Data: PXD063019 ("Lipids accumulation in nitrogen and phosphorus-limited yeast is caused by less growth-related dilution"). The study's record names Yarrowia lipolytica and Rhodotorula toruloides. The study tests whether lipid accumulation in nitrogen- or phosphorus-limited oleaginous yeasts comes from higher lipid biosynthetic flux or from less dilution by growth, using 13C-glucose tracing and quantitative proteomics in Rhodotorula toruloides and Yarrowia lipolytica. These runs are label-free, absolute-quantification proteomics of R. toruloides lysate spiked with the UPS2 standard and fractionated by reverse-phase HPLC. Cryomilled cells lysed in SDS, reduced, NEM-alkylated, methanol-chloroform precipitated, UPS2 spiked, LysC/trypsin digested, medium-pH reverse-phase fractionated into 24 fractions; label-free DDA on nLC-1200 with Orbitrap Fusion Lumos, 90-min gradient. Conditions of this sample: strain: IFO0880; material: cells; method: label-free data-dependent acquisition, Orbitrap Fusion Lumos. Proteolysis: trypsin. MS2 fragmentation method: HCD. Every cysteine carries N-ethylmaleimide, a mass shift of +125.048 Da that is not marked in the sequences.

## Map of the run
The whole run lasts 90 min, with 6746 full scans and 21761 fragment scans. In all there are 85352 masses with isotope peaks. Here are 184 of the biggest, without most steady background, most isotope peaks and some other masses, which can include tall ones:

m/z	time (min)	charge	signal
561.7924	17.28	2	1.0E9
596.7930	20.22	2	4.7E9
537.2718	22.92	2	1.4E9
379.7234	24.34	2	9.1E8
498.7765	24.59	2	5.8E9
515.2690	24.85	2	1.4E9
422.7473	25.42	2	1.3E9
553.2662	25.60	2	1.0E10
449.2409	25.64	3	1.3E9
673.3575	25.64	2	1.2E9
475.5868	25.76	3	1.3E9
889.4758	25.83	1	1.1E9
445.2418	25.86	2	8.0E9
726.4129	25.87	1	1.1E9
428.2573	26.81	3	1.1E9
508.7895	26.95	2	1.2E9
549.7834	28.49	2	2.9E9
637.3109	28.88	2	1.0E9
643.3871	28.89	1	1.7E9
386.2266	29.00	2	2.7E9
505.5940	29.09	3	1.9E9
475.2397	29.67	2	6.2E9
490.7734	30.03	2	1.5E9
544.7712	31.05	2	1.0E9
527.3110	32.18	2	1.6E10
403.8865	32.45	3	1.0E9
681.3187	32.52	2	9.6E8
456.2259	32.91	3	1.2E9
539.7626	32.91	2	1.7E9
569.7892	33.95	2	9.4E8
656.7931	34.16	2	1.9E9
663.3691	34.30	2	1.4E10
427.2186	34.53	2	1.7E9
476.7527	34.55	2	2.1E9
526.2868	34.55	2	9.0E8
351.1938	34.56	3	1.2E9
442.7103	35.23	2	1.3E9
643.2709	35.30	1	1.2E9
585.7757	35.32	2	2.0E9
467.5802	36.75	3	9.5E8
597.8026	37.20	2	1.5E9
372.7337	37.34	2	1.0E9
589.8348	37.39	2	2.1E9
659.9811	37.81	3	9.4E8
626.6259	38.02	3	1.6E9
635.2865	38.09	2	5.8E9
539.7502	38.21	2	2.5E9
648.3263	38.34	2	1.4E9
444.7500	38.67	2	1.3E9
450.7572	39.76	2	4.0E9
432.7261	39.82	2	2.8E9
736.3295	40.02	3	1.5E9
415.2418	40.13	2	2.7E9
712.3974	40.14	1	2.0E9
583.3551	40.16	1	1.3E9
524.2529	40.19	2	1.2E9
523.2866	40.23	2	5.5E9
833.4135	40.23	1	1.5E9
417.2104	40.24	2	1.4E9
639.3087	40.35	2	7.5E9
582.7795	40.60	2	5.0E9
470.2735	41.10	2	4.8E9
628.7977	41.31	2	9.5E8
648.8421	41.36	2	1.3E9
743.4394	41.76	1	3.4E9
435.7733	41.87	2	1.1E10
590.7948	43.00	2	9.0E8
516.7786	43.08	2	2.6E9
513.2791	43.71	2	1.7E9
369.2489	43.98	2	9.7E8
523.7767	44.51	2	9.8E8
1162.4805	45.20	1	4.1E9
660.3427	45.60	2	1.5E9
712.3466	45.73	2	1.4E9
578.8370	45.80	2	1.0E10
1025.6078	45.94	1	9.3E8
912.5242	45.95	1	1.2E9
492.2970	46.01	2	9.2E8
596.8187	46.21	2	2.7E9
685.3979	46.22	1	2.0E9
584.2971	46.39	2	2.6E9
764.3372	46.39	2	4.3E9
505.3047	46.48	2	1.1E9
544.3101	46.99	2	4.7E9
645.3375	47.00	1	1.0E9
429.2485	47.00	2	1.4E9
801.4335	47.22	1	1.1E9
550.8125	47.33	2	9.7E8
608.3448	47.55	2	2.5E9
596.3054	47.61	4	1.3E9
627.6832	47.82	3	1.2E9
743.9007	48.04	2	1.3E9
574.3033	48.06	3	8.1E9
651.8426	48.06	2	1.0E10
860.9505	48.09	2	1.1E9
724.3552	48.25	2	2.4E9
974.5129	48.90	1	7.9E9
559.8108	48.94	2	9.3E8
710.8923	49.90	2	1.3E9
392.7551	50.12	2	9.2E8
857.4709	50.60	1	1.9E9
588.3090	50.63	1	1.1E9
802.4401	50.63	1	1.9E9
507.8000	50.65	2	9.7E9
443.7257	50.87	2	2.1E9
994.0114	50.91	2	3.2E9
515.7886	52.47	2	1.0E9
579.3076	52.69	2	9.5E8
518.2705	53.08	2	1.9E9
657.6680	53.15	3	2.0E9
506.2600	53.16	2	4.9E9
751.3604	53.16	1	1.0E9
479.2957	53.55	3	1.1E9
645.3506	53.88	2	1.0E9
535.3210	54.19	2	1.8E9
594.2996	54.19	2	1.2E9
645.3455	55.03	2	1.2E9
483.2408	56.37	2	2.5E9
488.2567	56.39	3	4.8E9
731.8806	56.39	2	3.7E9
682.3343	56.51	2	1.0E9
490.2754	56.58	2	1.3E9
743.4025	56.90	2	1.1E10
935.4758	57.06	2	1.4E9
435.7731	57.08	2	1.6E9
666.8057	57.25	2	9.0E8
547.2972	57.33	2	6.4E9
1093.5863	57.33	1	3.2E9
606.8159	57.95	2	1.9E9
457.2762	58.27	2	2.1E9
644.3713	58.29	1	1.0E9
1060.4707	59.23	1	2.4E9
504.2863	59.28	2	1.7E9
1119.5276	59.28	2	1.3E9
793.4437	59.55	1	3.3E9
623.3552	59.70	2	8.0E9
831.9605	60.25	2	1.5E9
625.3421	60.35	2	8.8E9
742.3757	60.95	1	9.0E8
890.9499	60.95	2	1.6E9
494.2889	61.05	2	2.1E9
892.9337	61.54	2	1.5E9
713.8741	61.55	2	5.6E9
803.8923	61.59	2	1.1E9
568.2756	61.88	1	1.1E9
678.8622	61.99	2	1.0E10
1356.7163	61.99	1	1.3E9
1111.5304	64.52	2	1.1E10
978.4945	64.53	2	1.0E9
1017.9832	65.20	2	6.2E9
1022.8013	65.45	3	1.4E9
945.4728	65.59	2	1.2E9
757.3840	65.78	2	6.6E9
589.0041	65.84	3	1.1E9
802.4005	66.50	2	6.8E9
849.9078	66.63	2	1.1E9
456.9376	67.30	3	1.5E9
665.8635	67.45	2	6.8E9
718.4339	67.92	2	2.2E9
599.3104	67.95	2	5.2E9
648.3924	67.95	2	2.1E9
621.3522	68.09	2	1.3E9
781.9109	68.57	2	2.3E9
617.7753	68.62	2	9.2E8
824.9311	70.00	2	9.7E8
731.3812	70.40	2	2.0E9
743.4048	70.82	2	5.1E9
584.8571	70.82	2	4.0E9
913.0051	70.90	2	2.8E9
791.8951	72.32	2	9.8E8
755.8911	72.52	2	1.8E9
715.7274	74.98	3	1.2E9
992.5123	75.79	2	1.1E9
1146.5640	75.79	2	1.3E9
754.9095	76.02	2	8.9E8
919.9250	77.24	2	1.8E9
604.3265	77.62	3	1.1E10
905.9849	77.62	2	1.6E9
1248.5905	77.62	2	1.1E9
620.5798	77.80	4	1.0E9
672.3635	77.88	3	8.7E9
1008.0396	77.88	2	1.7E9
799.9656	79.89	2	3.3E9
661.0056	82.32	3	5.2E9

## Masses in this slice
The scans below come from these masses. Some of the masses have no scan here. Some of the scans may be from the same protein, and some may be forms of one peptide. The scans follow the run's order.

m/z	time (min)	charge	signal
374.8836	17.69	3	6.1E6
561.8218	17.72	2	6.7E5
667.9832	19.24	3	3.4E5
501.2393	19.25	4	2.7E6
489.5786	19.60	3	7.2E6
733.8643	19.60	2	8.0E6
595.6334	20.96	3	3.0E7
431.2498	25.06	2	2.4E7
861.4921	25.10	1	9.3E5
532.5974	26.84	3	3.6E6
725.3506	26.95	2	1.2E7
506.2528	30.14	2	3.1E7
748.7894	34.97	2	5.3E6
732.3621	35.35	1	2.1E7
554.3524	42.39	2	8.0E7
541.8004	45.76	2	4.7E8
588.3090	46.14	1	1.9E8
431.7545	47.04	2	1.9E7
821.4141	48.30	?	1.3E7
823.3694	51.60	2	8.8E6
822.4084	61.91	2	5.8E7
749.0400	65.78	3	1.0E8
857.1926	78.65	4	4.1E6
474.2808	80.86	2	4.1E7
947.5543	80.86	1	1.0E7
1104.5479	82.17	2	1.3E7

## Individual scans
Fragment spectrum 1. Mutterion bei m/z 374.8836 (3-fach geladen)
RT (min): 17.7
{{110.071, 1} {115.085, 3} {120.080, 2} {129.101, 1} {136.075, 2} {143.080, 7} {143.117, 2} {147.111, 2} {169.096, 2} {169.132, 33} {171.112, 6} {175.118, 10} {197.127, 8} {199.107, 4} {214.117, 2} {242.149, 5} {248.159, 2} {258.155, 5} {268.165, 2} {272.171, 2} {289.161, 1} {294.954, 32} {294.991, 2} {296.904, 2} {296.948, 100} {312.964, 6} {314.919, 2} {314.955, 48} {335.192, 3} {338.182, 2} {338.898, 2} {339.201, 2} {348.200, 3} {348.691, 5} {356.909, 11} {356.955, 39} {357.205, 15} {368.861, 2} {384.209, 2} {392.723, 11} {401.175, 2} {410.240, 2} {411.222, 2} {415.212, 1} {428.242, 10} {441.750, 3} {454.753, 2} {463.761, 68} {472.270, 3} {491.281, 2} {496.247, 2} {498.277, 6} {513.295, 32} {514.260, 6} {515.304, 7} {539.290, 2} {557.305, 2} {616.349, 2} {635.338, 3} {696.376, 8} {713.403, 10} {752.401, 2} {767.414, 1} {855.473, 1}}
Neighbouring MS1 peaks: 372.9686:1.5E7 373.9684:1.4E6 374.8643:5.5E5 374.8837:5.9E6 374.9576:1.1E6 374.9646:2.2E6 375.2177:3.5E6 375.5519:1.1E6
Top hit: PVAAAPTPSRR
Est. probability: 99%
Runners-up: none close
Source protein: BY PROTMAP: gi|472588711|gb|EMS26183.1| zinc finger, RING-type protein [Rhodosporidium toruloides NP11] gi|647396501|emb|CDR38769.1| RHTO0S03e13036g1_1 [Rhodosporidium toruloides] (FGENESH: predicted gene_17.8, A0A0K3CNW0)
Fragment matches: internal AA-CO = 115.085, internal AA = 143.080, internal VA-CO = 143.117, internal AP = 169.096, a2 = 169.132, internal VA = 171.112, y1 = 175.118, b2 = 197.127, internal PT = 199.107, internal AAA = 214.117, internal VAA = 242.149, y4++ = 258.155, b3 = 268.165, b4 = 339.201, y6-H2O++ = 348.200, y6-NH3++ = 348.691, y6++ = 357.205, y7-NH3++ = 384.209, y7++ = 392.723, b5 = 410.240, y8++ = 428.242, y9-H2O++ = 454.753, y9++ = 463.761, y4-NH3 = 498.277, y10++ = 513.295, y4 = 515.304, internal PTPSR = 539.290, y5 = 616.349, y6-NH3 = 696.376, y6 = 713.403, y7-NH3 = 767.414, y8 = 855.473

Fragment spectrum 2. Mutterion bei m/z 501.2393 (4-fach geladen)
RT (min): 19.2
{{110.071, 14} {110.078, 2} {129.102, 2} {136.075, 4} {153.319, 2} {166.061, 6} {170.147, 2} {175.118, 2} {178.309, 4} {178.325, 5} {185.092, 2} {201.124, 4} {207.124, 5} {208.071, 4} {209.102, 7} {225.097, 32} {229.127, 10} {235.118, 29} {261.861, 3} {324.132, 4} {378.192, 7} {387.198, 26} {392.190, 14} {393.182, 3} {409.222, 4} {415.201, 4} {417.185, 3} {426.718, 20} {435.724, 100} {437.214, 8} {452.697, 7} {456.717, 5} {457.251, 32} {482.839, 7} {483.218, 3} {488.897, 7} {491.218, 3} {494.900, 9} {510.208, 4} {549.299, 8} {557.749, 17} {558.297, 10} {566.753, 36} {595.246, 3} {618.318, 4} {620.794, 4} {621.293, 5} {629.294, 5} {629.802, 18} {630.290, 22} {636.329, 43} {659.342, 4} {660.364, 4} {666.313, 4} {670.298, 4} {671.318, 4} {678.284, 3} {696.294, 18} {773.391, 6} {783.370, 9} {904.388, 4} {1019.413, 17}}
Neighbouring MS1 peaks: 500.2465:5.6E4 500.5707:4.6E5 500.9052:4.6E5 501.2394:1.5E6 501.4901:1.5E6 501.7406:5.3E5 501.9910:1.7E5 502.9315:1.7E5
Top hit: LDAHPHASTSDPHSSISSR
Est. probability: 99%
Runners-up: none close
Source protein: BY PROTMAP: gi|472588711|gb|EMS26183.1| zinc finger, RING-type protein [Rhodosporidium toruloides NP11] gi|647396501|emb|CDR38769.1| RHTO0S03e13036g1_1 [Rhodosporidium toruloides] (FGENESH: predicted gene_17.8, A0A0K3CNW0)
Fragment matches: immonium H = 110.071, y1 = 175.118, a2 = 201.124, internal HP-CO = 207.124, internal AH = 209.102, internal HS = 225.097, internal HP = 235.118, internal DAH = 324.132, y7-H2O++ = 378.192, y7++ = 387.198, a4 = 409.222, b8++ = 415.201, y8-H2O++ = 426.718, y8++ = 435.724, b4 = 437.214, b9-H2O++ = 456.717, y5 = 549.299, b11-H2O++ = 557.749, b11++ = 566.753, y6-H2O = 618.318, y18+++ = 630.290, y6 = 636.329, y13++ = 666.313, b6 = 671.318, y7 = 773.391, y15++ = 783.370

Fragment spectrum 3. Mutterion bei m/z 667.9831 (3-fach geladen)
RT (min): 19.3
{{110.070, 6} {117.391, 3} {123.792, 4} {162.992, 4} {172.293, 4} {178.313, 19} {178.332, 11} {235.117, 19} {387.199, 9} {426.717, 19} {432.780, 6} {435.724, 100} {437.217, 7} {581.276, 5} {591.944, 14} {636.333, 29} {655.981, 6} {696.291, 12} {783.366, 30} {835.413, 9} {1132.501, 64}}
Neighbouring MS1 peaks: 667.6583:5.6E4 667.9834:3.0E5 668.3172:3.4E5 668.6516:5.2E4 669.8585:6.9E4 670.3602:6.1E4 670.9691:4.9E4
Same neutral mass as scan 2, at another charge and at about the same time. Shared peaks include scan 2's b4, y6, y7++, y8++ and y15++.
Top hit: LDAHPHASTSDPHSSISSR
Est. probability: 60%
Runners-up: none close
Source protein: BY PROTMAP: gi|472588711|gb|EMS26183.1| zinc finger, RING-type protein [Rhodosporidium toruloides NP11] gi|647396501|emb|CDR38769.1| RHTO0S03e13036g1_1 [Rhodosporidium toruloides] (FGENESH: predicted gene_17.8, A0A0K3CNW0), if the peptide is right
Fragment matches: immonium H = 110.070, internal HP = 235.117, y7++ = 387.199, y8-H2O++ = 426.717, y8++ = 435.724, b4 = 437.217, y17+++ = 591.944, y6 = 636.333, y15++ = 783.366, b11 = 1132.501

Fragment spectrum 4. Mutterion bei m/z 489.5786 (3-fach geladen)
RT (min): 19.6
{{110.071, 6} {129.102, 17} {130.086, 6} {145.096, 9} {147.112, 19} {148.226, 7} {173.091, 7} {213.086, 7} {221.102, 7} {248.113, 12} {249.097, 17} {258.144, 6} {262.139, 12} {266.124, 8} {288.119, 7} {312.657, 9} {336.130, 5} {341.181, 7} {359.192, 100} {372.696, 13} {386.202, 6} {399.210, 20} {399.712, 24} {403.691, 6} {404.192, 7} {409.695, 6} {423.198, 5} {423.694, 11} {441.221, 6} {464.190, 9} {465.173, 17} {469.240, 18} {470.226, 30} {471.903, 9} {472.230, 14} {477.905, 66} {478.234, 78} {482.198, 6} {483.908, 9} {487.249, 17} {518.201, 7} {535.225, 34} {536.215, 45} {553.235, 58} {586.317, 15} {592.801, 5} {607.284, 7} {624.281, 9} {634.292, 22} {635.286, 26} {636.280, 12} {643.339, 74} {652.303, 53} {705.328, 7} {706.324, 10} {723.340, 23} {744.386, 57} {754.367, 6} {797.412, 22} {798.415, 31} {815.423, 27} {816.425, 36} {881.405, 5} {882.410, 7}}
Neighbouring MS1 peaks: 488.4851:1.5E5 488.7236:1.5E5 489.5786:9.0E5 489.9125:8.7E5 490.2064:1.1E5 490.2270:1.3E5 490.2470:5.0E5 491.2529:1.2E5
Top hit: QHSEAVATGVQPDK
Est. probability: 99%
Runners-up: none close
Source protein: Ribosome assembly protein 1 (AAT19DRAFT_8556, A0A2T0AHK1)
Fragment matches: immonium H = 110.071, y1-H2O = 129.102, y1-NH3 = 130.086, internal AT-CO = 145.096, y1 = 147.112, internal AT = 173.091, internal PD = 213.086, b2-H2O = 248.113, b2-NH3 = 249.097, internal TGV = 258.144, y2 = 262.139, b2 = 266.124, internal SEA = 288.119, b3-NH3 = 336.130, y3-H2O = 341.181, y3 = 359.192, y7++ = 372.696, internal TGVQ = 386.202, y8-H2O++ = 399.210, b8-H2O++ = 403.691, b4-H2O = 464.190, b4-NH3 = 465.173, y4-H2O = 469.240, y4-NH3 = 470.226, b4 = 482.198, y4 = 487.249, b5-H2O = 535.225, b5 = 553.235, y5 = 586.317, b6-H2O = 634.292, y6 = 643.339, b6 = 652.303, b7-H2O = 705.328, b7 = 723.340, y7 = 744.386, y8-H2O = 797.412, y8 = 815.423, b9 = 881.405

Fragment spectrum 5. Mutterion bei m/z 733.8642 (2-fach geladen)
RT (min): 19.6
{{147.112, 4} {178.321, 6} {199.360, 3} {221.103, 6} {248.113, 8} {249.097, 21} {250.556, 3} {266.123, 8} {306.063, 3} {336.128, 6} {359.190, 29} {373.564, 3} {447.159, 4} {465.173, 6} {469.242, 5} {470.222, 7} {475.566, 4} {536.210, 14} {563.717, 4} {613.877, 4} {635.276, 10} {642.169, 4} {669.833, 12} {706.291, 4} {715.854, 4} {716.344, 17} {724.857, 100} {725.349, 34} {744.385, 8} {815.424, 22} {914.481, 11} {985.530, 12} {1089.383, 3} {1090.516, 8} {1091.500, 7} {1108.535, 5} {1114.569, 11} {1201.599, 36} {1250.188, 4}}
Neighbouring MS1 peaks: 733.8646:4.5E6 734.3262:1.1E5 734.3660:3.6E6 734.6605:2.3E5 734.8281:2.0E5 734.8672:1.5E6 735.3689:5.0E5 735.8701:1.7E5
The same neutral mass as scan 4, at another charge and at about the same time. The peaks in common include that scan's b2, y1, y3, y7 and y8.
Top hit: QHSEAVATGVQPDK
Est. probability: 99%
Runners-up: none close
Source protein: Ribosome assembly protein 1 (AAT19DRAFT_8556, A0A2T0AHK1)
Fragment matches: y1 = 147.112, b2-H2O = 248.113, b2-NH3 = 249.097, b2 = 266.123, b3-NH3 = 336.128, y3 = 359.190, b4-NH3 = 465.173, y4-H2O = 469.242, y4-NH3 = 470.222, b5-NH3 = 536.210, b6-NH3 = 635.276, y13++ = 669.833, prec-H2O++ = 724.857, prec-NH3++ = 725.349, y7 = 744.385, y8 = 815.424, y9 = 914.481, y10 = 985.530, b11-H2O = 1090.516, b11-NH3 = 1091.500, b11 = 1108.535, y11 = 1114.569, y12 = 1201.599

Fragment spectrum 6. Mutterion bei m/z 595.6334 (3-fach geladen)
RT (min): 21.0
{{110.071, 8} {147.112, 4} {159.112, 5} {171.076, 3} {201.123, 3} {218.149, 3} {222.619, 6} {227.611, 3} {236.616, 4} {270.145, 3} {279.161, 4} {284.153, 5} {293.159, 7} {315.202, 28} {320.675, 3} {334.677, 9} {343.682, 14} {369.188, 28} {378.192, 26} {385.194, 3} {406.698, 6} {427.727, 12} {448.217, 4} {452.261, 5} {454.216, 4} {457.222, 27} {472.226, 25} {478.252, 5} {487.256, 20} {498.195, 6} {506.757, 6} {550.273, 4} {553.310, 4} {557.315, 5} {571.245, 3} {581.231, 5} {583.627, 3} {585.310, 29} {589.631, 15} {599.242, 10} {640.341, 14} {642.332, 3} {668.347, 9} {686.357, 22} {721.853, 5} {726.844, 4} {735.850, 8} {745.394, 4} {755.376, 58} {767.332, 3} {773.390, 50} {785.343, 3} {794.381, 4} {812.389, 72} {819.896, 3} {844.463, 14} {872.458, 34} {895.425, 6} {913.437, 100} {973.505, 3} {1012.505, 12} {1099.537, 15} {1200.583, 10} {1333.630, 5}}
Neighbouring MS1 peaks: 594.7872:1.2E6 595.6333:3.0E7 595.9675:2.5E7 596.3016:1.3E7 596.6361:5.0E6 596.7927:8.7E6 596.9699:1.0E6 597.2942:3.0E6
Top hit: RNNSITSVTGDSTHPAK
Est. probability: 99%
Runners-up: none close
Source protein: FGENESH: predicted gene_12.102 protein (FGENESH: predicted gene_12.102, A0A0K3CSB8)
Fragment matches: immonium H = 110.071, y1 = 147.112, y2-NH3 = 201.123, y2 = 218.149, b4-H2O++ = 227.611, b4++ = 236.616, b5-H2O++ = 284.153, b5++ = 293.159, y3 = 315.202, y6++ = 320.675, b6-H2O++ = 334.677, b6++ = 343.682, b3 = 385.194, y8++ = 406.698, b8-H2O++ = 427.727, y9-H2O++ = 448.217, y4 = 452.261, b4-H2O = 454.216, y9++ = 457.222, b4 = 472.226, b9-H2O++ = 478.252, b9++ = 487.256, y10++ = 506.757, y11++ = 550.273, y5 = 553.310, a5 = 557.315, b5 = 585.310, prec-H2O+++ = 589.631, y6 = 640.341, b6-H2O = 668.347, b6 = 686.357, b14-H2O++ = 726.844, b14++ = 735.850, a7 = 745.394, b7 = 773.390, y8-H2O = 794.381, y8 = 812.389, b16++ = 819.896, a8 = 844.463, b8 = 872.458, y9-H2O = 895.425, y9 = 913.437, b9 = 973.505, y10 = 1012.505, y11 = 1099.537, y12 = 1200.583, b13 = 1333.630

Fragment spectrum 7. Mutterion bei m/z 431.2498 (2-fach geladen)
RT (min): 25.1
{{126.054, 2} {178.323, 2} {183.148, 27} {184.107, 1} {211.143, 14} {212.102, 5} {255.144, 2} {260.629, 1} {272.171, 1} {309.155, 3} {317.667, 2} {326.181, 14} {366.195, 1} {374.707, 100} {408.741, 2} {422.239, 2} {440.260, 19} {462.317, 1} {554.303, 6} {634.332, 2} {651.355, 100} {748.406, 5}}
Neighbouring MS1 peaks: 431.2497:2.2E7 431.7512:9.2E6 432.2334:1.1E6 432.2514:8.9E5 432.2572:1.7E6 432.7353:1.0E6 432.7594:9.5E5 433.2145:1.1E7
Top hit: LPPNPAPR
Est. probability: 99%
Runners-up: none close
Source protein: BY PROTMAP: gi|342319468|gb|EGU11416.1| Anaphase promoting complex subunit 1 [Rhodotorula glutinis ATCC 204091] (FGENESH: predicted gene_13.71, A0A0K3CPK3)
Fragment matches: a2 = 183.148, internal PN-CO = 184.107, b2 = 211.143, internal PN = 212.102, y2-NH3 = 255.144, y2 = 272.171, internal PPN = 309.155, y6-NH3++ = 317.667, y6++ = 326.181, y7-NH3++ = 366.195, y7++ = 374.707, b4 = 422.239, y4 = 440.260, y5 = 554.303, y6-NH3 = 634.332, y6 = 651.355, y7 = 748.406

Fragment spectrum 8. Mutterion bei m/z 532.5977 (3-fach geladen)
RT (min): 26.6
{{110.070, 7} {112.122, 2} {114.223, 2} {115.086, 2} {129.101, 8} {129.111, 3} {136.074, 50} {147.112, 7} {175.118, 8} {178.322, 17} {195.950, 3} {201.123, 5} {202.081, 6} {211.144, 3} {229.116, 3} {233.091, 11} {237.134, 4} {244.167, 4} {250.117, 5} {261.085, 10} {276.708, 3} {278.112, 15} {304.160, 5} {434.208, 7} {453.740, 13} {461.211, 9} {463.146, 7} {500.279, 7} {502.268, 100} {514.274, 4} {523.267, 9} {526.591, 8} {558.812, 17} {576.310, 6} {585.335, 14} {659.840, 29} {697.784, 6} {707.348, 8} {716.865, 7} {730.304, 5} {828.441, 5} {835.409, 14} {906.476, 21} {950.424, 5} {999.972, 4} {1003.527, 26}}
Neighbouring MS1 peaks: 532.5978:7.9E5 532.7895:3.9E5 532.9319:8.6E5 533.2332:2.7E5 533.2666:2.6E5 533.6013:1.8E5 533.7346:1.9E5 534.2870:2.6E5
Top hit: YNSDLPPSHPQNVK
Est. probability: 99%
Runners-up: none close
Source protein: Ribosome assembly protein 1 (AAT19DRAFT_8556, A0A2T0AHK1)
Fragment matches: immonium H = 110.070, y1-H2O = 129.101, immonium Y = 136.074, y1 = 147.112, internal DL-CO = 201.123, internal NS = 202.081, internal LP = 211.144, internal DL = 229.116, a2 = 250.117, b2-NH3 = 261.085, b2 = 278.112, y8++ = 453.740, b4-NH3 = 463.146, y9++ = 502.268, prec-H2O+++ = 526.591, y10++ = 558.812, y5 = 585.335, y12++ = 659.840, y13++ = 716.865, y8 = 906.476, y9 = 1003.527

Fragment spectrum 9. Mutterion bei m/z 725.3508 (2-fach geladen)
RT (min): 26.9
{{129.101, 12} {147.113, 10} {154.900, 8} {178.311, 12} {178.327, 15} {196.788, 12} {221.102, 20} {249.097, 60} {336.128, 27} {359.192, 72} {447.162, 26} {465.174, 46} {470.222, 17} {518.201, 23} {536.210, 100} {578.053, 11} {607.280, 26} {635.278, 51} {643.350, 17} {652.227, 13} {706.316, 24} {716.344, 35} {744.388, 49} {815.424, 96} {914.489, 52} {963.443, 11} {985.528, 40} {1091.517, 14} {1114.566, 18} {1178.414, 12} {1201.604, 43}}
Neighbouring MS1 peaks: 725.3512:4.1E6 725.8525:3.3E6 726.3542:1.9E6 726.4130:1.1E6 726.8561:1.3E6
Relative to scan 5, the neutral mass is about 17.03 Da lighter. Shared peaks include scan 5's y1, y3, y7, y8, y9, y10, y11 and y12. Shifted by that mass: that scan's b2 to 249.097, b11 to 1091.517.
Top hit: [Gln->pyro-Glu]-QHSEAVATGVQPDK
Est. probability: 99%
Runners-up: none close
Source protein: Ribosome assembly protein 1 (AAT19DRAFT_8556, A0A2T0AHK1)
Fragment matches: y1-H2O = 129.101, y1 = 147.113, a2 = 221.102, b2 = 249.097, b3 = 336.128, y3 = 359.192, b4-H2O = 447.162, b4 = 465.174, y4-NH3 = 470.222, b5-H2O = 518.201, b5 = 536.210, a6 = 607.280, b6 = 635.278, y6 = 643.350, b7 = 706.316, prec-H2O++ = 716.344, y7 = 744.388, y8 = 815.424, y9 = 914.489, b10 = 963.443, y10 = 985.528, b11 = 1091.517, y11 = 1114.566, y12 = 1201.604

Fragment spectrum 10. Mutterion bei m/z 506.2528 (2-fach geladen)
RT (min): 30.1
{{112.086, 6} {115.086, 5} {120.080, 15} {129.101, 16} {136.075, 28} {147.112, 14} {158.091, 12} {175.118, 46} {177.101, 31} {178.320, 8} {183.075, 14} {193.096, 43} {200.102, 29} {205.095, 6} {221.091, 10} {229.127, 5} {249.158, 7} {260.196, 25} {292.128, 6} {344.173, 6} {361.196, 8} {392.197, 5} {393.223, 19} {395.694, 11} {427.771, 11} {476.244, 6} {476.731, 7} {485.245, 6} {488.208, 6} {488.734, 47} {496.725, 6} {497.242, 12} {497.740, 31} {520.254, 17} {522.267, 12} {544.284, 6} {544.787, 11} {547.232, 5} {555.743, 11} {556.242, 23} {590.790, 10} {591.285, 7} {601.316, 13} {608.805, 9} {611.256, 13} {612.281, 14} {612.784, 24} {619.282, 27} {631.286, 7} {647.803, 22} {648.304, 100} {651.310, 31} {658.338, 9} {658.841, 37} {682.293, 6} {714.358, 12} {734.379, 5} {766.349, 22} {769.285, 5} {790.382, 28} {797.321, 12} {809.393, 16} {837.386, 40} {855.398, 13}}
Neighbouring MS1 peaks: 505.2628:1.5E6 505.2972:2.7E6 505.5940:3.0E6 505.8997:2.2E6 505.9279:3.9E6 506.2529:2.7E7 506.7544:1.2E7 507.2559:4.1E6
Top hit: GFREEFAR
Est. probability: 99%
Runners-up: none close
Source protein: tryptophan--tRNA ligase (FGENESH: predicted gene_7.396, A0A0K3CI14)
Fragment matches: immonium R-NH3 = 112.086, immonium F = 120.080, y1-NH3 = 158.091, y1 = 175.118, a2 = 177.101, b2 = 205.095, y2-NH3 = 229.127, b3-NH3 = 344.173, b3 = 361.196, y3 = 393.223, y6-NH3++ = 395.694, prec-H2O++ = 497.242, prec-NH3++ = 497.740, y4 = 522.267, a5 = 591.285, b5 = 619.282, y5 = 651.310, b6 = 766.349, y6-NH3 = 790.382, a7 = 809.393, b7 = 837.386

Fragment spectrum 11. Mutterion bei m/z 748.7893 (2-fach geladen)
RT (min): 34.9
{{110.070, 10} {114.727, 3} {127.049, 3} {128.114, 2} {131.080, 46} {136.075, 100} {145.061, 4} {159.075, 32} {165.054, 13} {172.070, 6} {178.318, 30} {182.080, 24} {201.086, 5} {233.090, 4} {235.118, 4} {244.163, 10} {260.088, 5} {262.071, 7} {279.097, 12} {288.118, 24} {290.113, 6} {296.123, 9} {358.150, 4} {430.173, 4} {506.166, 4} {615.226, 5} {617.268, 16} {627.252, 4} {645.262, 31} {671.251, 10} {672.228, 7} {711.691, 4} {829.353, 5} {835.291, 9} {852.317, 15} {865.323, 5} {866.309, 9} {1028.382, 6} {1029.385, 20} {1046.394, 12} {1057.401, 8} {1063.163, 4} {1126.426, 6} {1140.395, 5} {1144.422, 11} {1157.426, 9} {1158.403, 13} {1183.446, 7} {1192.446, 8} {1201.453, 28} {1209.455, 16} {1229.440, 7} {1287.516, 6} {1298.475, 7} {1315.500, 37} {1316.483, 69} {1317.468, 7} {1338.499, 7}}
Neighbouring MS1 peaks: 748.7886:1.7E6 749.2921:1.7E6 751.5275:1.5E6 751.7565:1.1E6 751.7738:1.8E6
Top hit: SAEYGHPSCSGNY
Est. probability: 99%
Runners-up: none close
Source protein: Alcohol acetyltransferase (AAT19DRAFT_13960, A0A2T0AAA6)
Fragment matches: immonium H = 110.070, internal SG-H2O = 127.049, a2 = 131.080, immonium Y = 136.075, internal SG = 145.061, b2 = 159.075, internal GN = 172.070, y1 = 182.080, internal AE = 201.086, internal HP = 235.118, y2-NH3 = 279.097, b3 = 288.118, y2 = 296.123, internal YGH = 358.150, a6 = 617.268, b6-H2O = 627.252, b6 = 645.262, b8 = 829.353, y7-NH3 = 835.291, y7 = 852.317, y9-H2O = 1028.382, y9 = 1046.394, b9 = 1057.401, b10-H2O = 1126.426, b10 = 1144.422, b11-H2O = 1183.446, b11 = 1201.453, y10 = 1209.455, b12-NH3 = 1298.475, b12 = 1315.500, y11 = 1338.499

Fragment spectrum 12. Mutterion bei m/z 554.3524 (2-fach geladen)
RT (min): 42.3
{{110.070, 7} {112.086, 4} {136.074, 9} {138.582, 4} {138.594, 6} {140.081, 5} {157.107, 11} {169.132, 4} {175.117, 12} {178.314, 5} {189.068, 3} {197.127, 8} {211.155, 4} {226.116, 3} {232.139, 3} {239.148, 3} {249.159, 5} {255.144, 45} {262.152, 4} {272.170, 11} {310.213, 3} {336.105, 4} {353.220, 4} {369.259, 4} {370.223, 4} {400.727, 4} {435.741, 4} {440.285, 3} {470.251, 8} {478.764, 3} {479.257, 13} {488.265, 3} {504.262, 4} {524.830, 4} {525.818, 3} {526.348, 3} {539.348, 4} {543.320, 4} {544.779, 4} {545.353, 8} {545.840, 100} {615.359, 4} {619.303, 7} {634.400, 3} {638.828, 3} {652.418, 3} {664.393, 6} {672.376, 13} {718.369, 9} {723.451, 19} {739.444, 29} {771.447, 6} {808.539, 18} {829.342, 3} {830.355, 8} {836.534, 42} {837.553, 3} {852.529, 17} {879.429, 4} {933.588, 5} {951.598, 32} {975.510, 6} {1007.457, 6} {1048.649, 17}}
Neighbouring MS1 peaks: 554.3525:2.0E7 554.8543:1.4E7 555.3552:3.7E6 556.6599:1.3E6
Top hit: RVIPVSAIPR
Est. probability: 99%
Runners-up: none close
Source protein: BY PROTMAP: gi|342319468|gb|EGU11416.1| Anaphase promoting complex subunit 1 [Rhodotorula glutinis ATCC 204091] (FGENESH: predicted gene_13.71, A0A0K3CPK3)
Fragment matches: immonium R-NH3 = 112.086, y1-H2O = 157.107, internal PV-CO = 169.132, y1 = 175.117, internal PV = 197.127, b2-NH3 = 239.148, y2-NH3 = 255.144, y2 = 272.170, internal VIP = 310.213, b7-H2O++ = 353.220, b3 = 369.259, y7++ = 370.223, y5 = 543.320, prec-H2O++ = 545.353, prec-NH3++ = 545.840, b6-H2O = 634.400, b6 = 652.418, b7 = 723.451, y7 = 739.444, a8 = 808.539, b8 = 836.534, y8 = 852.529, b9 = 933.588, y9 = 951.598

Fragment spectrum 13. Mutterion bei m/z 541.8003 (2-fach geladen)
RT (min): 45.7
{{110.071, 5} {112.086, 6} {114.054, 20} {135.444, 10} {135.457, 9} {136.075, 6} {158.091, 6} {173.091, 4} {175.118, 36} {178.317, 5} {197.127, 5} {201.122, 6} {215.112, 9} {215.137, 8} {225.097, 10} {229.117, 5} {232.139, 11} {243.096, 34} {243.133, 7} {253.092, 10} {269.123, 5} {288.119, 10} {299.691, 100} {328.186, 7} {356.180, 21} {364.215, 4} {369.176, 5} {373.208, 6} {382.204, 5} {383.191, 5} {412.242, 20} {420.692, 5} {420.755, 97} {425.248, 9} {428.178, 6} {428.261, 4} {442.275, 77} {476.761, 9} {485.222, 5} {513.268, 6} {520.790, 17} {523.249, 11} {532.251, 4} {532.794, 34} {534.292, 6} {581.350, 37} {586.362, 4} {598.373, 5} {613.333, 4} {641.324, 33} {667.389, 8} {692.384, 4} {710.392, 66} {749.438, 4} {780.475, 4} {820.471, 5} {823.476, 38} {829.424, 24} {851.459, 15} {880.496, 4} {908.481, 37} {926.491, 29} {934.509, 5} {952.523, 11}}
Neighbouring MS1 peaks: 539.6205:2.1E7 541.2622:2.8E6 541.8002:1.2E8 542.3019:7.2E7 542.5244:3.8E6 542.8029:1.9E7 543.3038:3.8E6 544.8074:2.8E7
Top hit: [Acetyl]-AELERPLGR
Est. probability: 99%
Runners-up: none close
Source protein: Alcohol acetyltransferase (AAT19DRAFT_13960, A0A2T0AAA6)
Fragment matches: immonium R-NH3 = 112.086, b1 = 114.054, y1-NH3 = 158.091, y1 = 175.118, y2-NH3 = 215.112, internal EL-CO = 215.137, y2 = 232.139, b2 = 243.096, internal EL = 243.133, y5++ = 299.691, a3 = 328.186, b3 = 356.180, y6++ = 364.215, y7-NH3++ = 412.242, y7++ = 420.755, y4-NH3 = 425.248, y4 = 442.275, y8-NH3++ = 476.761, b4 = 485.222, prec-H2O++ = 532.794, y5-NH3 = 581.350, y5 = 598.373, b5 = 641.324, y6-NH3 = 710.392, y7-NH3 = 823.476, b7 = 851.459, b8 = 908.481, y8-NH3 = 952.523

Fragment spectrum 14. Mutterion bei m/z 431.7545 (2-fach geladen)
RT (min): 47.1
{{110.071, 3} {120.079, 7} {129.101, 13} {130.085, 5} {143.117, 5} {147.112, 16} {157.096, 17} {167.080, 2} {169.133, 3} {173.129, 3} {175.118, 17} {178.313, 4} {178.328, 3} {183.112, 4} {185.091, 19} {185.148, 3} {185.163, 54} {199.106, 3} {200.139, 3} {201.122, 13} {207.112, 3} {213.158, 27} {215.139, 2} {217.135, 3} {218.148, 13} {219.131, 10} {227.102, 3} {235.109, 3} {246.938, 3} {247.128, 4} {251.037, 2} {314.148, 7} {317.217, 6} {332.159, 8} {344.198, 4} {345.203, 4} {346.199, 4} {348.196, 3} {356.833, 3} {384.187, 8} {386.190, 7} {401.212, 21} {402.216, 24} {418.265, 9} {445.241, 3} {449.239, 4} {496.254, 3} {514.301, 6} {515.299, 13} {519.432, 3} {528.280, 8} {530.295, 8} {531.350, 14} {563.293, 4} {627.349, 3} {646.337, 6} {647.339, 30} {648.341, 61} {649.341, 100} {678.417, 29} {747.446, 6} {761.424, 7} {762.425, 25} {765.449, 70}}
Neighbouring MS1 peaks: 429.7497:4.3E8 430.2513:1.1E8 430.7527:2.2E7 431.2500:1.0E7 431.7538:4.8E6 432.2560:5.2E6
Top hit: PSFLTVAK
Est. probability: 99%
Runners-up: none close
Source protein: Alcohol acetyltransferase (AAT19DRAFT_13960, A0A2T0AAA6)
Fragment matches: immonium F = 120.079, y1-H2O = 129.101, y1-NH3 = 130.085, y1 = 147.112, a2 = 157.096, b2-H2O = 167.080, b2 = 185.091, y2-H2O = 200.139, y2-NH3 = 201.122, y2 = 218.148, b3-H2O = 314.148, y3 = 317.217, b3 = 332.159, y4 = 418.265, b4 = 445.241, internal SFLT = 449.239, b5-H2O = 528.280, y5 = 531.350, b6-H2O = 627.349, y6 = 678.417, y7-H2O = 747.446, y7 = 765.449

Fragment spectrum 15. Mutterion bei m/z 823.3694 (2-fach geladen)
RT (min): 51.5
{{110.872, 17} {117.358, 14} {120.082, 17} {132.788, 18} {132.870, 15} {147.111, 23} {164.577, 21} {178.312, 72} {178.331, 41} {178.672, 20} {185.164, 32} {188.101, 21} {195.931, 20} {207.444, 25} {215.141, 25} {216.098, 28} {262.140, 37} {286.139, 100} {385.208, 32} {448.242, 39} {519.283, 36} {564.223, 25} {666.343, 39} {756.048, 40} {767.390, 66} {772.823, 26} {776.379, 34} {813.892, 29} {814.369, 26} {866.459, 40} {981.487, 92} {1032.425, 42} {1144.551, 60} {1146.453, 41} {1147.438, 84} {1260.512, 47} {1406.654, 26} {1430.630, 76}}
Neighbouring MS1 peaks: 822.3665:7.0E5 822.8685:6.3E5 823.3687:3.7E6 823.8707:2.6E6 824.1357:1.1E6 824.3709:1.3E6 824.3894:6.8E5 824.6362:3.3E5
Top hit: TNN[Deamidated]GNYDVTFASVDK
Est. probability: 80%
Runners-up: TNNGN[Deamidated]YDVTFASVDK (5%)
Source protein: [histone H3]-trimethyl-L-lysine(9) demethylase (FGENESH: predicted gene_4.59, A0A0K3CCW9)
Fragment matches (best match): immonium F = 120.082, y1 = 147.111, a2 = 188.101, b2 = 216.098, y2 = 262.140, y4 = 448.242, y5 = 519.283, y6 = 666.343, y7 = 767.390, prec-H2O++ = 814.369, y8 = 866.459, y9 = 981.487, y10 = 1144.551, y13 = 1430.630

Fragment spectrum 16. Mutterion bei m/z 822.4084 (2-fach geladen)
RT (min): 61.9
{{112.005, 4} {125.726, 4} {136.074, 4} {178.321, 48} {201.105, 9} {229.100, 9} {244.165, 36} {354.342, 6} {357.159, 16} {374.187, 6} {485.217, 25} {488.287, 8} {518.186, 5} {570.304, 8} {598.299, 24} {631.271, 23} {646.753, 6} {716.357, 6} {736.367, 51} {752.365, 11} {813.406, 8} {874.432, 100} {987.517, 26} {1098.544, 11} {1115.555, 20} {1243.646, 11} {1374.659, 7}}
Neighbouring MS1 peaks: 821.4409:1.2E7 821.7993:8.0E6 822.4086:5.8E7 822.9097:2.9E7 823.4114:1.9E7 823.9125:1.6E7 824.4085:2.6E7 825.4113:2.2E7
Top hit: ATPMQQLPSSDMLPK
Est. probability: 99%
Runners-up: none close
Source protein: [histone H3]-trimethyl-L-lysine(9) demethylase (FGENESH: predicted gene_4.59, A0A0K3CCW9)
Fragment matches: internal PM-CO = 201.105, internal PM = 229.100, y2 = 244.165, internal PMQ = 357.159, internal PMQQ = 485.217, y4 = 488.287, internal PMQQL = 598.299, internal PSSDML = 631.271, y13++ = 736.367, b7-H2O = 752.365, prec-H2O++ = 813.406, y8 = 874.432, y9 = 987.517, y10-NH3 = 1098.544, y10 = 1115.555, y11 = 1243.646, y12 = 1374.659

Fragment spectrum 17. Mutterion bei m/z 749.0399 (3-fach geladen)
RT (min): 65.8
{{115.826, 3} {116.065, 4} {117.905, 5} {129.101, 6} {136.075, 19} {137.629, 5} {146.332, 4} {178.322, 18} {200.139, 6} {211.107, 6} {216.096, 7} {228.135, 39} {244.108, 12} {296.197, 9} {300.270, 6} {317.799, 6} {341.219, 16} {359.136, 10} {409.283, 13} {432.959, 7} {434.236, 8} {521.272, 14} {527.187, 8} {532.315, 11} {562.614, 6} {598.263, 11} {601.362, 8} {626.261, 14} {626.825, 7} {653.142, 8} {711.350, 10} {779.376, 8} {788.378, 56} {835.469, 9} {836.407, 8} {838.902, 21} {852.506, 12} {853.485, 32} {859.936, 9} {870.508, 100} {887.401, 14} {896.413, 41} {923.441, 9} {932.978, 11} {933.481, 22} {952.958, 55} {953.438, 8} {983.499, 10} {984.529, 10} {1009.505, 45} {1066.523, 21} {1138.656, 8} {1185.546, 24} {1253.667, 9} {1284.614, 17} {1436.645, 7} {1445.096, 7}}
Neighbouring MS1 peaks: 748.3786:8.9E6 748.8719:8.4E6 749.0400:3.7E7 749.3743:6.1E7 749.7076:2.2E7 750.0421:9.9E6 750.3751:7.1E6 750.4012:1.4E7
Top hit: INLIDTPGHVDFSSEVSTASR
Est. probability: 99%
Runners-up: none close
Source protein: Ribosome assembly protein 1 (AAT19DRAFT_8556, A0A2T0AHK1)
Fragment matches: a2 = 200.139, b2-NH3 = 211.107, b2 = 228.135, b3 = 341.219, y4 = 434.236, y5 = 521.272, y13++ = 711.350, y15-H2O++ = 779.376, y15++ = 788.378, y8 = 836.407, y16++ = 838.902, y17-H2O++ = 887.401, y17++ = 896.413, y9 = 923.441, y18++ = 952.958, b19-H2O++ = 983.499, y19++ = 1009.505, y20++ = 1066.523, y11 = 1185.546, y12 = 1284.614

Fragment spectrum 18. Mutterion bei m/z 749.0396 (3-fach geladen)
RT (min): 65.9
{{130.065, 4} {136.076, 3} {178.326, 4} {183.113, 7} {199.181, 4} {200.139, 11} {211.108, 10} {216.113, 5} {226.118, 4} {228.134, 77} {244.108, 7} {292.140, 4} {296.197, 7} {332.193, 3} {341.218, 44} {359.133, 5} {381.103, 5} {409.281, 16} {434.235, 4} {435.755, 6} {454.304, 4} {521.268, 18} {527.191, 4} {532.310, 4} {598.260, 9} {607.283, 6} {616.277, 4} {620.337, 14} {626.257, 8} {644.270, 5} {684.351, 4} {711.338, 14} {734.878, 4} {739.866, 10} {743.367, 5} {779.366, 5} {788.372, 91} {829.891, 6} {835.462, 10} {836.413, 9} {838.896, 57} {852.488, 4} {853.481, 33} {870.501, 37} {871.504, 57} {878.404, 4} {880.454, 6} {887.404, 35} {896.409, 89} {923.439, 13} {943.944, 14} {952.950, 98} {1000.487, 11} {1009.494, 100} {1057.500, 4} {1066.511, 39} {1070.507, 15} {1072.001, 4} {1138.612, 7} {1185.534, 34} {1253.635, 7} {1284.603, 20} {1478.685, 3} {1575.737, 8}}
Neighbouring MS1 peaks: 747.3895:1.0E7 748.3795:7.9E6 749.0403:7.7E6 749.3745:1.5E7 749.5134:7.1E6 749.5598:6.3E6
Same precursor as scan 17 and at about the same time. Recurring here: that scan's y12, y13++, y15++, y16++, y17++, y18++, y19++ and y20++.
Top hit: INLIDTPGHVDFSSEVSTASR
Est. probability: 99%
Runners-up: none close
Source protein: Ribosome assembly protein 1 (AAT19DRAFT_8556, A0A2T0AHK1)
Fragment matches: a2 = 200.139, b2-NH3 = 211.108, b2 = 228.134, internal PGH = 292.140, b3 = 341.218, y4 = 434.235, b4 = 454.304, y5 = 521.268, y6 = 620.337, y13++ = 711.338, b14-H2O++ = 739.866, prec-NH3+++ = 743.367, y15-H2O++ = 779.366, y15++ = 788.372, y16-H2O++ = 829.891, y8 = 836.413, y16++ = 838.896, y17-H2O++ = 887.404, y17++ = 896.409, y9 = 923.439, y18-H2O++ = 943.944, y18++ = 952.950, y19-H2O++ = 1000.487, y19++ = 1009.494, y20-H2O++ = 1057.500, y20++ = 1066.511, y10 = 1070.507, y11 = 1185.534, y12 = 1284.603, y14 = 1478.685, y15 = 1575.737

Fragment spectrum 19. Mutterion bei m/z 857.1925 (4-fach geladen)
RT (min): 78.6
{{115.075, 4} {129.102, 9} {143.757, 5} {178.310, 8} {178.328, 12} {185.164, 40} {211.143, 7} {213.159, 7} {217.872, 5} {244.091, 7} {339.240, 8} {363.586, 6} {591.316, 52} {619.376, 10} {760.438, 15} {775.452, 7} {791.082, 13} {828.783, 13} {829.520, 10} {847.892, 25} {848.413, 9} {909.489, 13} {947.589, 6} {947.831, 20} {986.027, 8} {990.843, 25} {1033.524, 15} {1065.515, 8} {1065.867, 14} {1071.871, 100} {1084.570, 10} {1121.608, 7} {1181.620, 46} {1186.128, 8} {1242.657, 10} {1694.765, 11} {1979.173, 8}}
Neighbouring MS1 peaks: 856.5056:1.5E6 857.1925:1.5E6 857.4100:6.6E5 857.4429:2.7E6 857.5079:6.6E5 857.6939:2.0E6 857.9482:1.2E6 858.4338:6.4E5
Top hit: VIDQEDELLEALSHNAEPLKPPPNATSSAALR
Est. probability: 90%
Runners-up: none close
Source protein: BY PROTMAP: gi|342319468|gb|EGU11416.1| Anaphase promoting complex subunit 1 [Rhodotorula glutinis ATCC 204091] (FGENESH: predicted gene_13.71, A0A0K3CPK3)
Fragment matches: a2 = 185.164, internal PL = 211.143, b2 = 213.159, internal DQ = 244.091, internal PLK = 339.240, y12++ = 591.316, y15++ = 760.438, y23+++ = 791.082, y24+++ = 828.783, y26+++ = 909.489, y27+++ = 947.831, y19++ = 986.027, y28+++ = 990.843, y29+++ = 1033.524, y30+++ = 1071.871, y11 = 1084.570, y22++ = 1121.608, y12 = 1181.620, y23++ = 1186.128, y24++ = 1242.657

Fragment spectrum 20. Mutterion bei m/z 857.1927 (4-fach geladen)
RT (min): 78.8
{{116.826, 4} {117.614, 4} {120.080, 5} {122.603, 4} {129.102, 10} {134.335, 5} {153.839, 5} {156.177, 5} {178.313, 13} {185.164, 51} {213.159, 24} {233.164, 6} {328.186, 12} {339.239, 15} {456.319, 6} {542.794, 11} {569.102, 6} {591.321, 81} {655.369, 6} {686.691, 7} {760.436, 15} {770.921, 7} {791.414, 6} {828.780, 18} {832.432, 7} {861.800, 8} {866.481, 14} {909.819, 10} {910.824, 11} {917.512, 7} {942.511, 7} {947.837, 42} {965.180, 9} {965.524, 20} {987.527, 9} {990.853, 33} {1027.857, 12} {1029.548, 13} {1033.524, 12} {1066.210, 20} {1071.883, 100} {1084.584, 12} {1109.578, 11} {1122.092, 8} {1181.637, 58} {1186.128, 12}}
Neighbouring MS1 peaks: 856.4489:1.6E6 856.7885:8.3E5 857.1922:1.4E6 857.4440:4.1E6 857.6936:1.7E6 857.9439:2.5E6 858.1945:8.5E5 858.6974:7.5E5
Same precursor as scan 19 and at about the same time. Recurring here: that scan's y12++, y15++, y23++, y24+++, y27+++, y28+++, y29+++ and y30+++.
Top hit: VIDQEDELLEALSHNAEPLKPPPNATSSAALR
Est. probability: 90%
Runners-up: none close
Source protein: BY PROTMAP: gi|342319468|gb|EGU11416.1| Anaphase promoting complex subunit 1 [Rhodotorula glutinis ATCC 204091] (FGENESH: predicted gene_13.71, A0A0K3CPK3)
Fragment matches: a2 = 185.164, b2 = 213.159, b3 = 328.186, internal PLK = 339.239, y11++ = 542.794, y12++ = 591.321, y13++ = 655.369, y20+++ = 686.691, y15++ = 760.436, y24+++ = 828.780, y31++++ = 832.432, y25+++ = 866.481, y18++ = 917.512, y27+++ = 947.837, y10 = 987.527, y28+++ = 990.853, y20++ = 1029.548, y29+++ = 1033.524, y30+++ = 1071.883, y11 = 1084.584, y31+++ = 1109.578, y12 = 1181.637, y23++ = 1186.128

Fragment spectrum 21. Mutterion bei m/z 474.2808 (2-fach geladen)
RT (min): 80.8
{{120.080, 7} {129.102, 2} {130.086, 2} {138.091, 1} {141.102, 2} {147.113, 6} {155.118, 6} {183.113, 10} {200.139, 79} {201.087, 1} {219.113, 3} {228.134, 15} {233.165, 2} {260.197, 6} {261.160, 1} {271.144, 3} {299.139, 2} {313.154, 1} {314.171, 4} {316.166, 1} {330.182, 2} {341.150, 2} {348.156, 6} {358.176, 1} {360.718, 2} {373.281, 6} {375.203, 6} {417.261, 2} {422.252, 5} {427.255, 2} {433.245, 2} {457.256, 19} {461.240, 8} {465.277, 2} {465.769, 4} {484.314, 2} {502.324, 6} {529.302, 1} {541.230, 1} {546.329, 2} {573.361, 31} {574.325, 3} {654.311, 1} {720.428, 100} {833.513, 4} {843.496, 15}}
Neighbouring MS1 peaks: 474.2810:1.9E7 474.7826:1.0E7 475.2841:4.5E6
Top hit: NLFAELLK
Est. probability: 99%
Runners-up: none close
Source protein: Alcohol acetyltransferase (AAT19DRAFT_13960, A0A2T0AAA6)
Fragment matches: immonium F = 120.080, y1-H2O = 129.102, y1-NH3 = 130.086, y1 = 147.113, a2 = 200.139, internal AE = 201.087, internal FA = 219.113, b2 = 228.134, internal LF-CO = 233.165, y2 = 260.197, internal LF = 261.160, internal AEL = 314.171, internal FAE = 348.156, b3-NH3 = 358.176, y6++ = 360.718, y3 = 373.281, b3 = 375.203, y7++ = 417.261, internal AELL = 427.255, internal LFAE = 461.240, prec-H2O++ = 465.277, prec-NH3++ = 465.769, y4-H2O = 484.314, y4 = 502.324, y5 = 573.361, y6 = 720.428, y7 = 833.513

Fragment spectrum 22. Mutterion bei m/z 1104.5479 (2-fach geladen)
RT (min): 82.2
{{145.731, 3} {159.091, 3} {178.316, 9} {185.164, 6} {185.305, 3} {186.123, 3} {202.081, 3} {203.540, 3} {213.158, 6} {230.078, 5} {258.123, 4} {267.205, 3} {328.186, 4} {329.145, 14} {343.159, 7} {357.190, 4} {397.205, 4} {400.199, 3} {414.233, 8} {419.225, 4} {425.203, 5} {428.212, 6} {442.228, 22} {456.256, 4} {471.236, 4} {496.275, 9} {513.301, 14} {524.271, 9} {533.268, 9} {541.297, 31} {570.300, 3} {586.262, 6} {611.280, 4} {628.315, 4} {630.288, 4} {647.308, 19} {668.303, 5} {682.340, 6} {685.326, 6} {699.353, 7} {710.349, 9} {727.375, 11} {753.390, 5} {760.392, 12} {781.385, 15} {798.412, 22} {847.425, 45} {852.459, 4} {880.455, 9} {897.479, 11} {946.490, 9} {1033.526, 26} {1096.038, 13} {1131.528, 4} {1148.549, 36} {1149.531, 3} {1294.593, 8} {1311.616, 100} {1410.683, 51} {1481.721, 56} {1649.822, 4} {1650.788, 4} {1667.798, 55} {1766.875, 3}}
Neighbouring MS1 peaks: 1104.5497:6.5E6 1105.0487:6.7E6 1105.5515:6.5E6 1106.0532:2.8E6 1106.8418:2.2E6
Top hit: VLDNVWAVYDSVSLNNNSAK
Est. probability: 99%
Runners-up: none close
Source protein: Ribosome assembly protein 1 (AAT19DRAFT_8556, A0A2T0AHK1)
Fragment matches: immonium W = 159.091, a2 = 185.164, internal NS = 202.081, b2 = 213.158, internal DN = 230.078, internal WA = 258.123, b3 = 328.186, internal DNV = 329.145, internal LDN = 343.159, internal VWA = 357.190, internal NVW = 400.199, a4 = 414.233, y4 = 419.225, b4-NH3 = 425.203, b4 = 442.228, internal VWAV = 456.256, internal NVWA = 471.236, a5 = 513.301, b5-NH3 = 524.271, y5 = 533.268, b5 = 541.297, y6-NH3 = 630.288, y6 = 647.308, b6-NH3 = 710.349, b6 = 727.375, y7 = 760.392, b7-NH3 = 781.385, b7 = 798.412, y8 = 847.425, b8-NH3 = 880.455, b8 = 897.479, y9 = 946.490, y10 = 1033.526, prec-NH3++ = 1096.038, y11-NH3 = 1131.528, y11 = 1148.549, y12-NH3 = 1294.593, y12 = 1311.616, y13 = 1410.683, y14 = 1481.721, y15-NH3 = 1650.788, y15 = 1667.798, y16 = 1766.875

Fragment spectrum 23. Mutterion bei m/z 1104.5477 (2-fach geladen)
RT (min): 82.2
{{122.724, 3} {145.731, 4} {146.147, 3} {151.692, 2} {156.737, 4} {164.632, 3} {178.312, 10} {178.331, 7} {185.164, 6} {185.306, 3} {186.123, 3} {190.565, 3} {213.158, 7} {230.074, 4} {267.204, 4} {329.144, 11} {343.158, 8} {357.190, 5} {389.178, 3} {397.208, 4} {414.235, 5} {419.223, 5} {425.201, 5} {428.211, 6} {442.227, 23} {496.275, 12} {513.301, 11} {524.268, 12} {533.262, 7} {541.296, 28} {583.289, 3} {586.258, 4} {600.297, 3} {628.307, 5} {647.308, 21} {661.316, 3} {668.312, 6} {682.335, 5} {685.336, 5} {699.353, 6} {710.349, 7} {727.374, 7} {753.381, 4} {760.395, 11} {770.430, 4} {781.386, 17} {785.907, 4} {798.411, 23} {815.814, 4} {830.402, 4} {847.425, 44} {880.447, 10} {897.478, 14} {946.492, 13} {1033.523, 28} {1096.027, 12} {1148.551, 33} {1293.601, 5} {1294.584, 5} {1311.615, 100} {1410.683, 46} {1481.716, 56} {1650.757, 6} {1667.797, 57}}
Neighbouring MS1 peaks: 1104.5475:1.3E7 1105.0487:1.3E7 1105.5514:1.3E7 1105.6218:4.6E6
The same precursor as scan 22 and at about the same time. The peaks in common include scan 22's y8, y9, y10, y11, y12, y13, y14 and y15.
Top hit: VLDNVWAVYDSVSLNNNSAK
Est. probability: 99%
Runners-up: none close
Source protein: Ribosome assembly protein 1 (AAT19DRAFT_8556, A0A2T0AHK1)
Fragment matches: a2 = 185.164, b2 = 213.158, internal DN = 230.074, internal DNV = 329.144, internal LDN = 343.158, internal VWA = 357.190, a4 = 414.235, y4 = 419.223, b4-NH3 = 425.201, b4 = 442.227, a5 = 513.301, b5-NH3 = 524.268, y5 = 533.262, b5 = 541.296, y6 = 647.308, b6-NH3 = 710.349, b6 = 727.374, y7 = 760.395, b7-NH3 = 781.386, b7 = 798.411, y8-NH3 = 830.402, y8 = 847.425, b8-NH3 = 880.447, b8 = 897.478, y9 = 946.492, y10 = 1033.523, prec-NH3++ = 1096.027, y11 = 1148.551, y12-H2O = 1293.601, y12-NH3 = 1294.584, y12 = 1311.615, y13 = 1410.683, y14 = 1481.716, y15-NH3 = 1650.757, y15 = 1667.797

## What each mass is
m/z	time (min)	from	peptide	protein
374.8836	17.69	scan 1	PVAAAPTPSRR	BY PROTMAP: gi|472588711|gb|EMS26183.1| zinc finger, RING-type protein [Rhodosporidium toruloides NP11] gi|647396501|emb|CDR38769.1| RHTO0S03e13036g1_1 [Rhodosporidium toruloides] (A0A0K3CNW0)
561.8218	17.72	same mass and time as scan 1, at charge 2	PVAAAPTPSRR	BY PROTMAP: gi|472588711|gb|EMS26183.1| zinc finger, RING-type protein [Rhodosporidium toruloides NP11] gi|647396501|emb|CDR38769.1| RHTO0S03e13036g1_1 [Rhodosporidium toruloides] (A0A0K3CNW0)
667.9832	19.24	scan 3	LDAHPHASTSDPHSSISSR (uncertain)	BY PROTMAP: gi|472588711|gb|EMS26183.1| zinc finger, RING-type protein [Rhodosporidium toruloides NP11] gi|647396501|emb|CDR38769.1| RHTO0S03e13036g1_1 [Rhodosporidium toruloides] (A0A0K3CNW0), if the peptide is right
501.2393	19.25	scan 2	LDAHPHASTSDPHSSISSR	BY PROTMAP: gi|472588711|gb|EMS26183.1| zinc finger, RING-type protein [Rhodosporidium toruloides NP11] gi|647396501|emb|CDR38769.1| RHTO0S03e13036g1_1 [Rhodosporidium toruloides] (A0A0K3CNW0)
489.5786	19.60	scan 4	QHSEAVATGVQPDK	Ribosome assembly protein 1 (A0A2T0AHK1)
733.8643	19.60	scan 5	QHSEAVATGVQPDK	Ribosome assembly protein 1 (A0A2T0AHK1)
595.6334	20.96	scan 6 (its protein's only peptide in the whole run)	RNNSITSVTGDSTHPAK	FGENESH: predicted gene_12.102 protein (A0A0K3CSB8) (rests on one peptide)
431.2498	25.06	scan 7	LPPNPAPR	BY PROTMAP: gi|342319468|gb|EGU11416.1| Anaphase promoting complex subunit 1 [Rhodotorula glutinis ATCC 204091] (A0A0K3CPK3)
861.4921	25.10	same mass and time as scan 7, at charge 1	LPPNPAPR	BY PROTMAP: gi|342319468|gb|EGU11416.1| Anaphase promoting complex subunit 1 [Rhodotorula glutinis ATCC 204091] (A0A0K3CPK3)
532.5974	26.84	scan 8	YNSDLPPSHPQNVK	Ribosome assembly protein 1 (A0A2T0AHK1)
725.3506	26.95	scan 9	[Gln->pyro-Glu]-QHSEAVATGVQPDK	Ribosome assembly protein 1 (A0A2T0AHK1)
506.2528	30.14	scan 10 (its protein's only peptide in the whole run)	GFREEFAR	tryptophan--tRNA ligase (A0A0K3CI14) (rests on one peptide)
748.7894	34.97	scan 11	SAEYGHPSCSGNY	Alcohol acetyltransferase (A0A2T0AAA6)
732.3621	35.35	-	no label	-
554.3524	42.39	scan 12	RVIPVSAIPR	BY PROTMAP: gi|342319468|gb|EGU11416.1| Anaphase promoting complex subunit 1 [Rhodotorula glutinis ATCC 204091] (A0A0K3CPK3)
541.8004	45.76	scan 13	[Acetyl]-AELERPLGR	Alcohol acetyltransferase (A0A2T0AAA6)
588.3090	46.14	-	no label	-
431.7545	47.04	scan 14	PSFLTVAK	Alcohol acetyltransferase (A0A2T0AAA6)
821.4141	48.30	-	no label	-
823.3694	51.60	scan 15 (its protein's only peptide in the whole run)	TNN[Deamidated]GNYDVTFASVDK (uncertain)	[histone H3]-trimethyl-L-lysine(9) demethylase (A0A0K3CCW9) (rests on one peptide)
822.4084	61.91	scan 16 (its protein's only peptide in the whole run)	ATPMQQLPSSDMLPK	[histone H3]-trimethyl-L-lysine(9) demethylase (A0A0K3CCW9) (rests on one peptide)
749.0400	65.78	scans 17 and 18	INLIDTPGHVDFSSEVSTASR	Ribosome assembly protein 1 (A0A2T0AHK1)
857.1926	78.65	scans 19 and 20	VIDQEDELLEALSHNAEPLKPPPNATSSAALR	BY PROTMAP: gi|342319468|gb|EGU11416.1| Anaphase promoting complex subunit 1 [Rhodotorula glutinis ATCC 204091] (A0A0K3CPK3)
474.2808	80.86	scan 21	NLFAELLK	Alcohol acetyltransferase (A0A2T0AAA6)
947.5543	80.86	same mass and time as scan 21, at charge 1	NLFAELLK	Alcohol acetyltransferase (A0A2T0AAA6)
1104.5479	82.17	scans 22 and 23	VLDNVWAVYDSVSLNNNSAK	Ribosome assembly protein 1 (A0A2T0AHK1)

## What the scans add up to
- Scans 1 and 2: 2 peptides of BY PROTMAP: gi|472588711|gb|EMS26183.1| zinc finger, RING-type protein [Rhodosporidium toruloides NP11] gi|647396501|emb|CDR38769.1| RHTO0S03e13036g1_1 [Rhodosporidium toruloides] (FGENESH: predicted gene_17.8, A0A0K3CNW0). These scans cover residues 11-21 and 229-247 of its 757 residues. Scan 3 may belong here too.
- Scans 4, 5, 8, 9, 17, 18, 22 and 23: 4 peptides of Ribosome assembly protein 1 (AAT19DRAFT_8556, A0A2T0AHK1). These scans cover residues 92-112, 314-333, 495-508 and 536-549 of its 1134 residues.
- Scans 7, 12, 19 and 20: 3 peptides of BY PROTMAP: gi|342319468|gb|EGU11416.1| Anaphase promoting complex subunit 1 [Rhodotorula glutinis ATCC 204091] (FGENESH: predicted gene_13.71, A0A0K3CPK3). These scans cover residues 10-19, 24-31 and 575-606 of its 2117 residues.
- Scans 11, 13, 14 and 21: 4 peptides of Alcohol acetyltransferase (AAT19DRAFT_13960, A0A2T0AAA6). These scans cover residues 2-10, 145-152, 179-186 and 282-294 of its 470 residues.
- Scans 15 and 16: 2 peptides of [histone H3]-trimethyl-L-lysine(9) demethylase (FGENESH: predicted gene_4.59, A0A0K3CCW9). These scans cover residues 86-100 and 1054-1068 of its 1277 residues.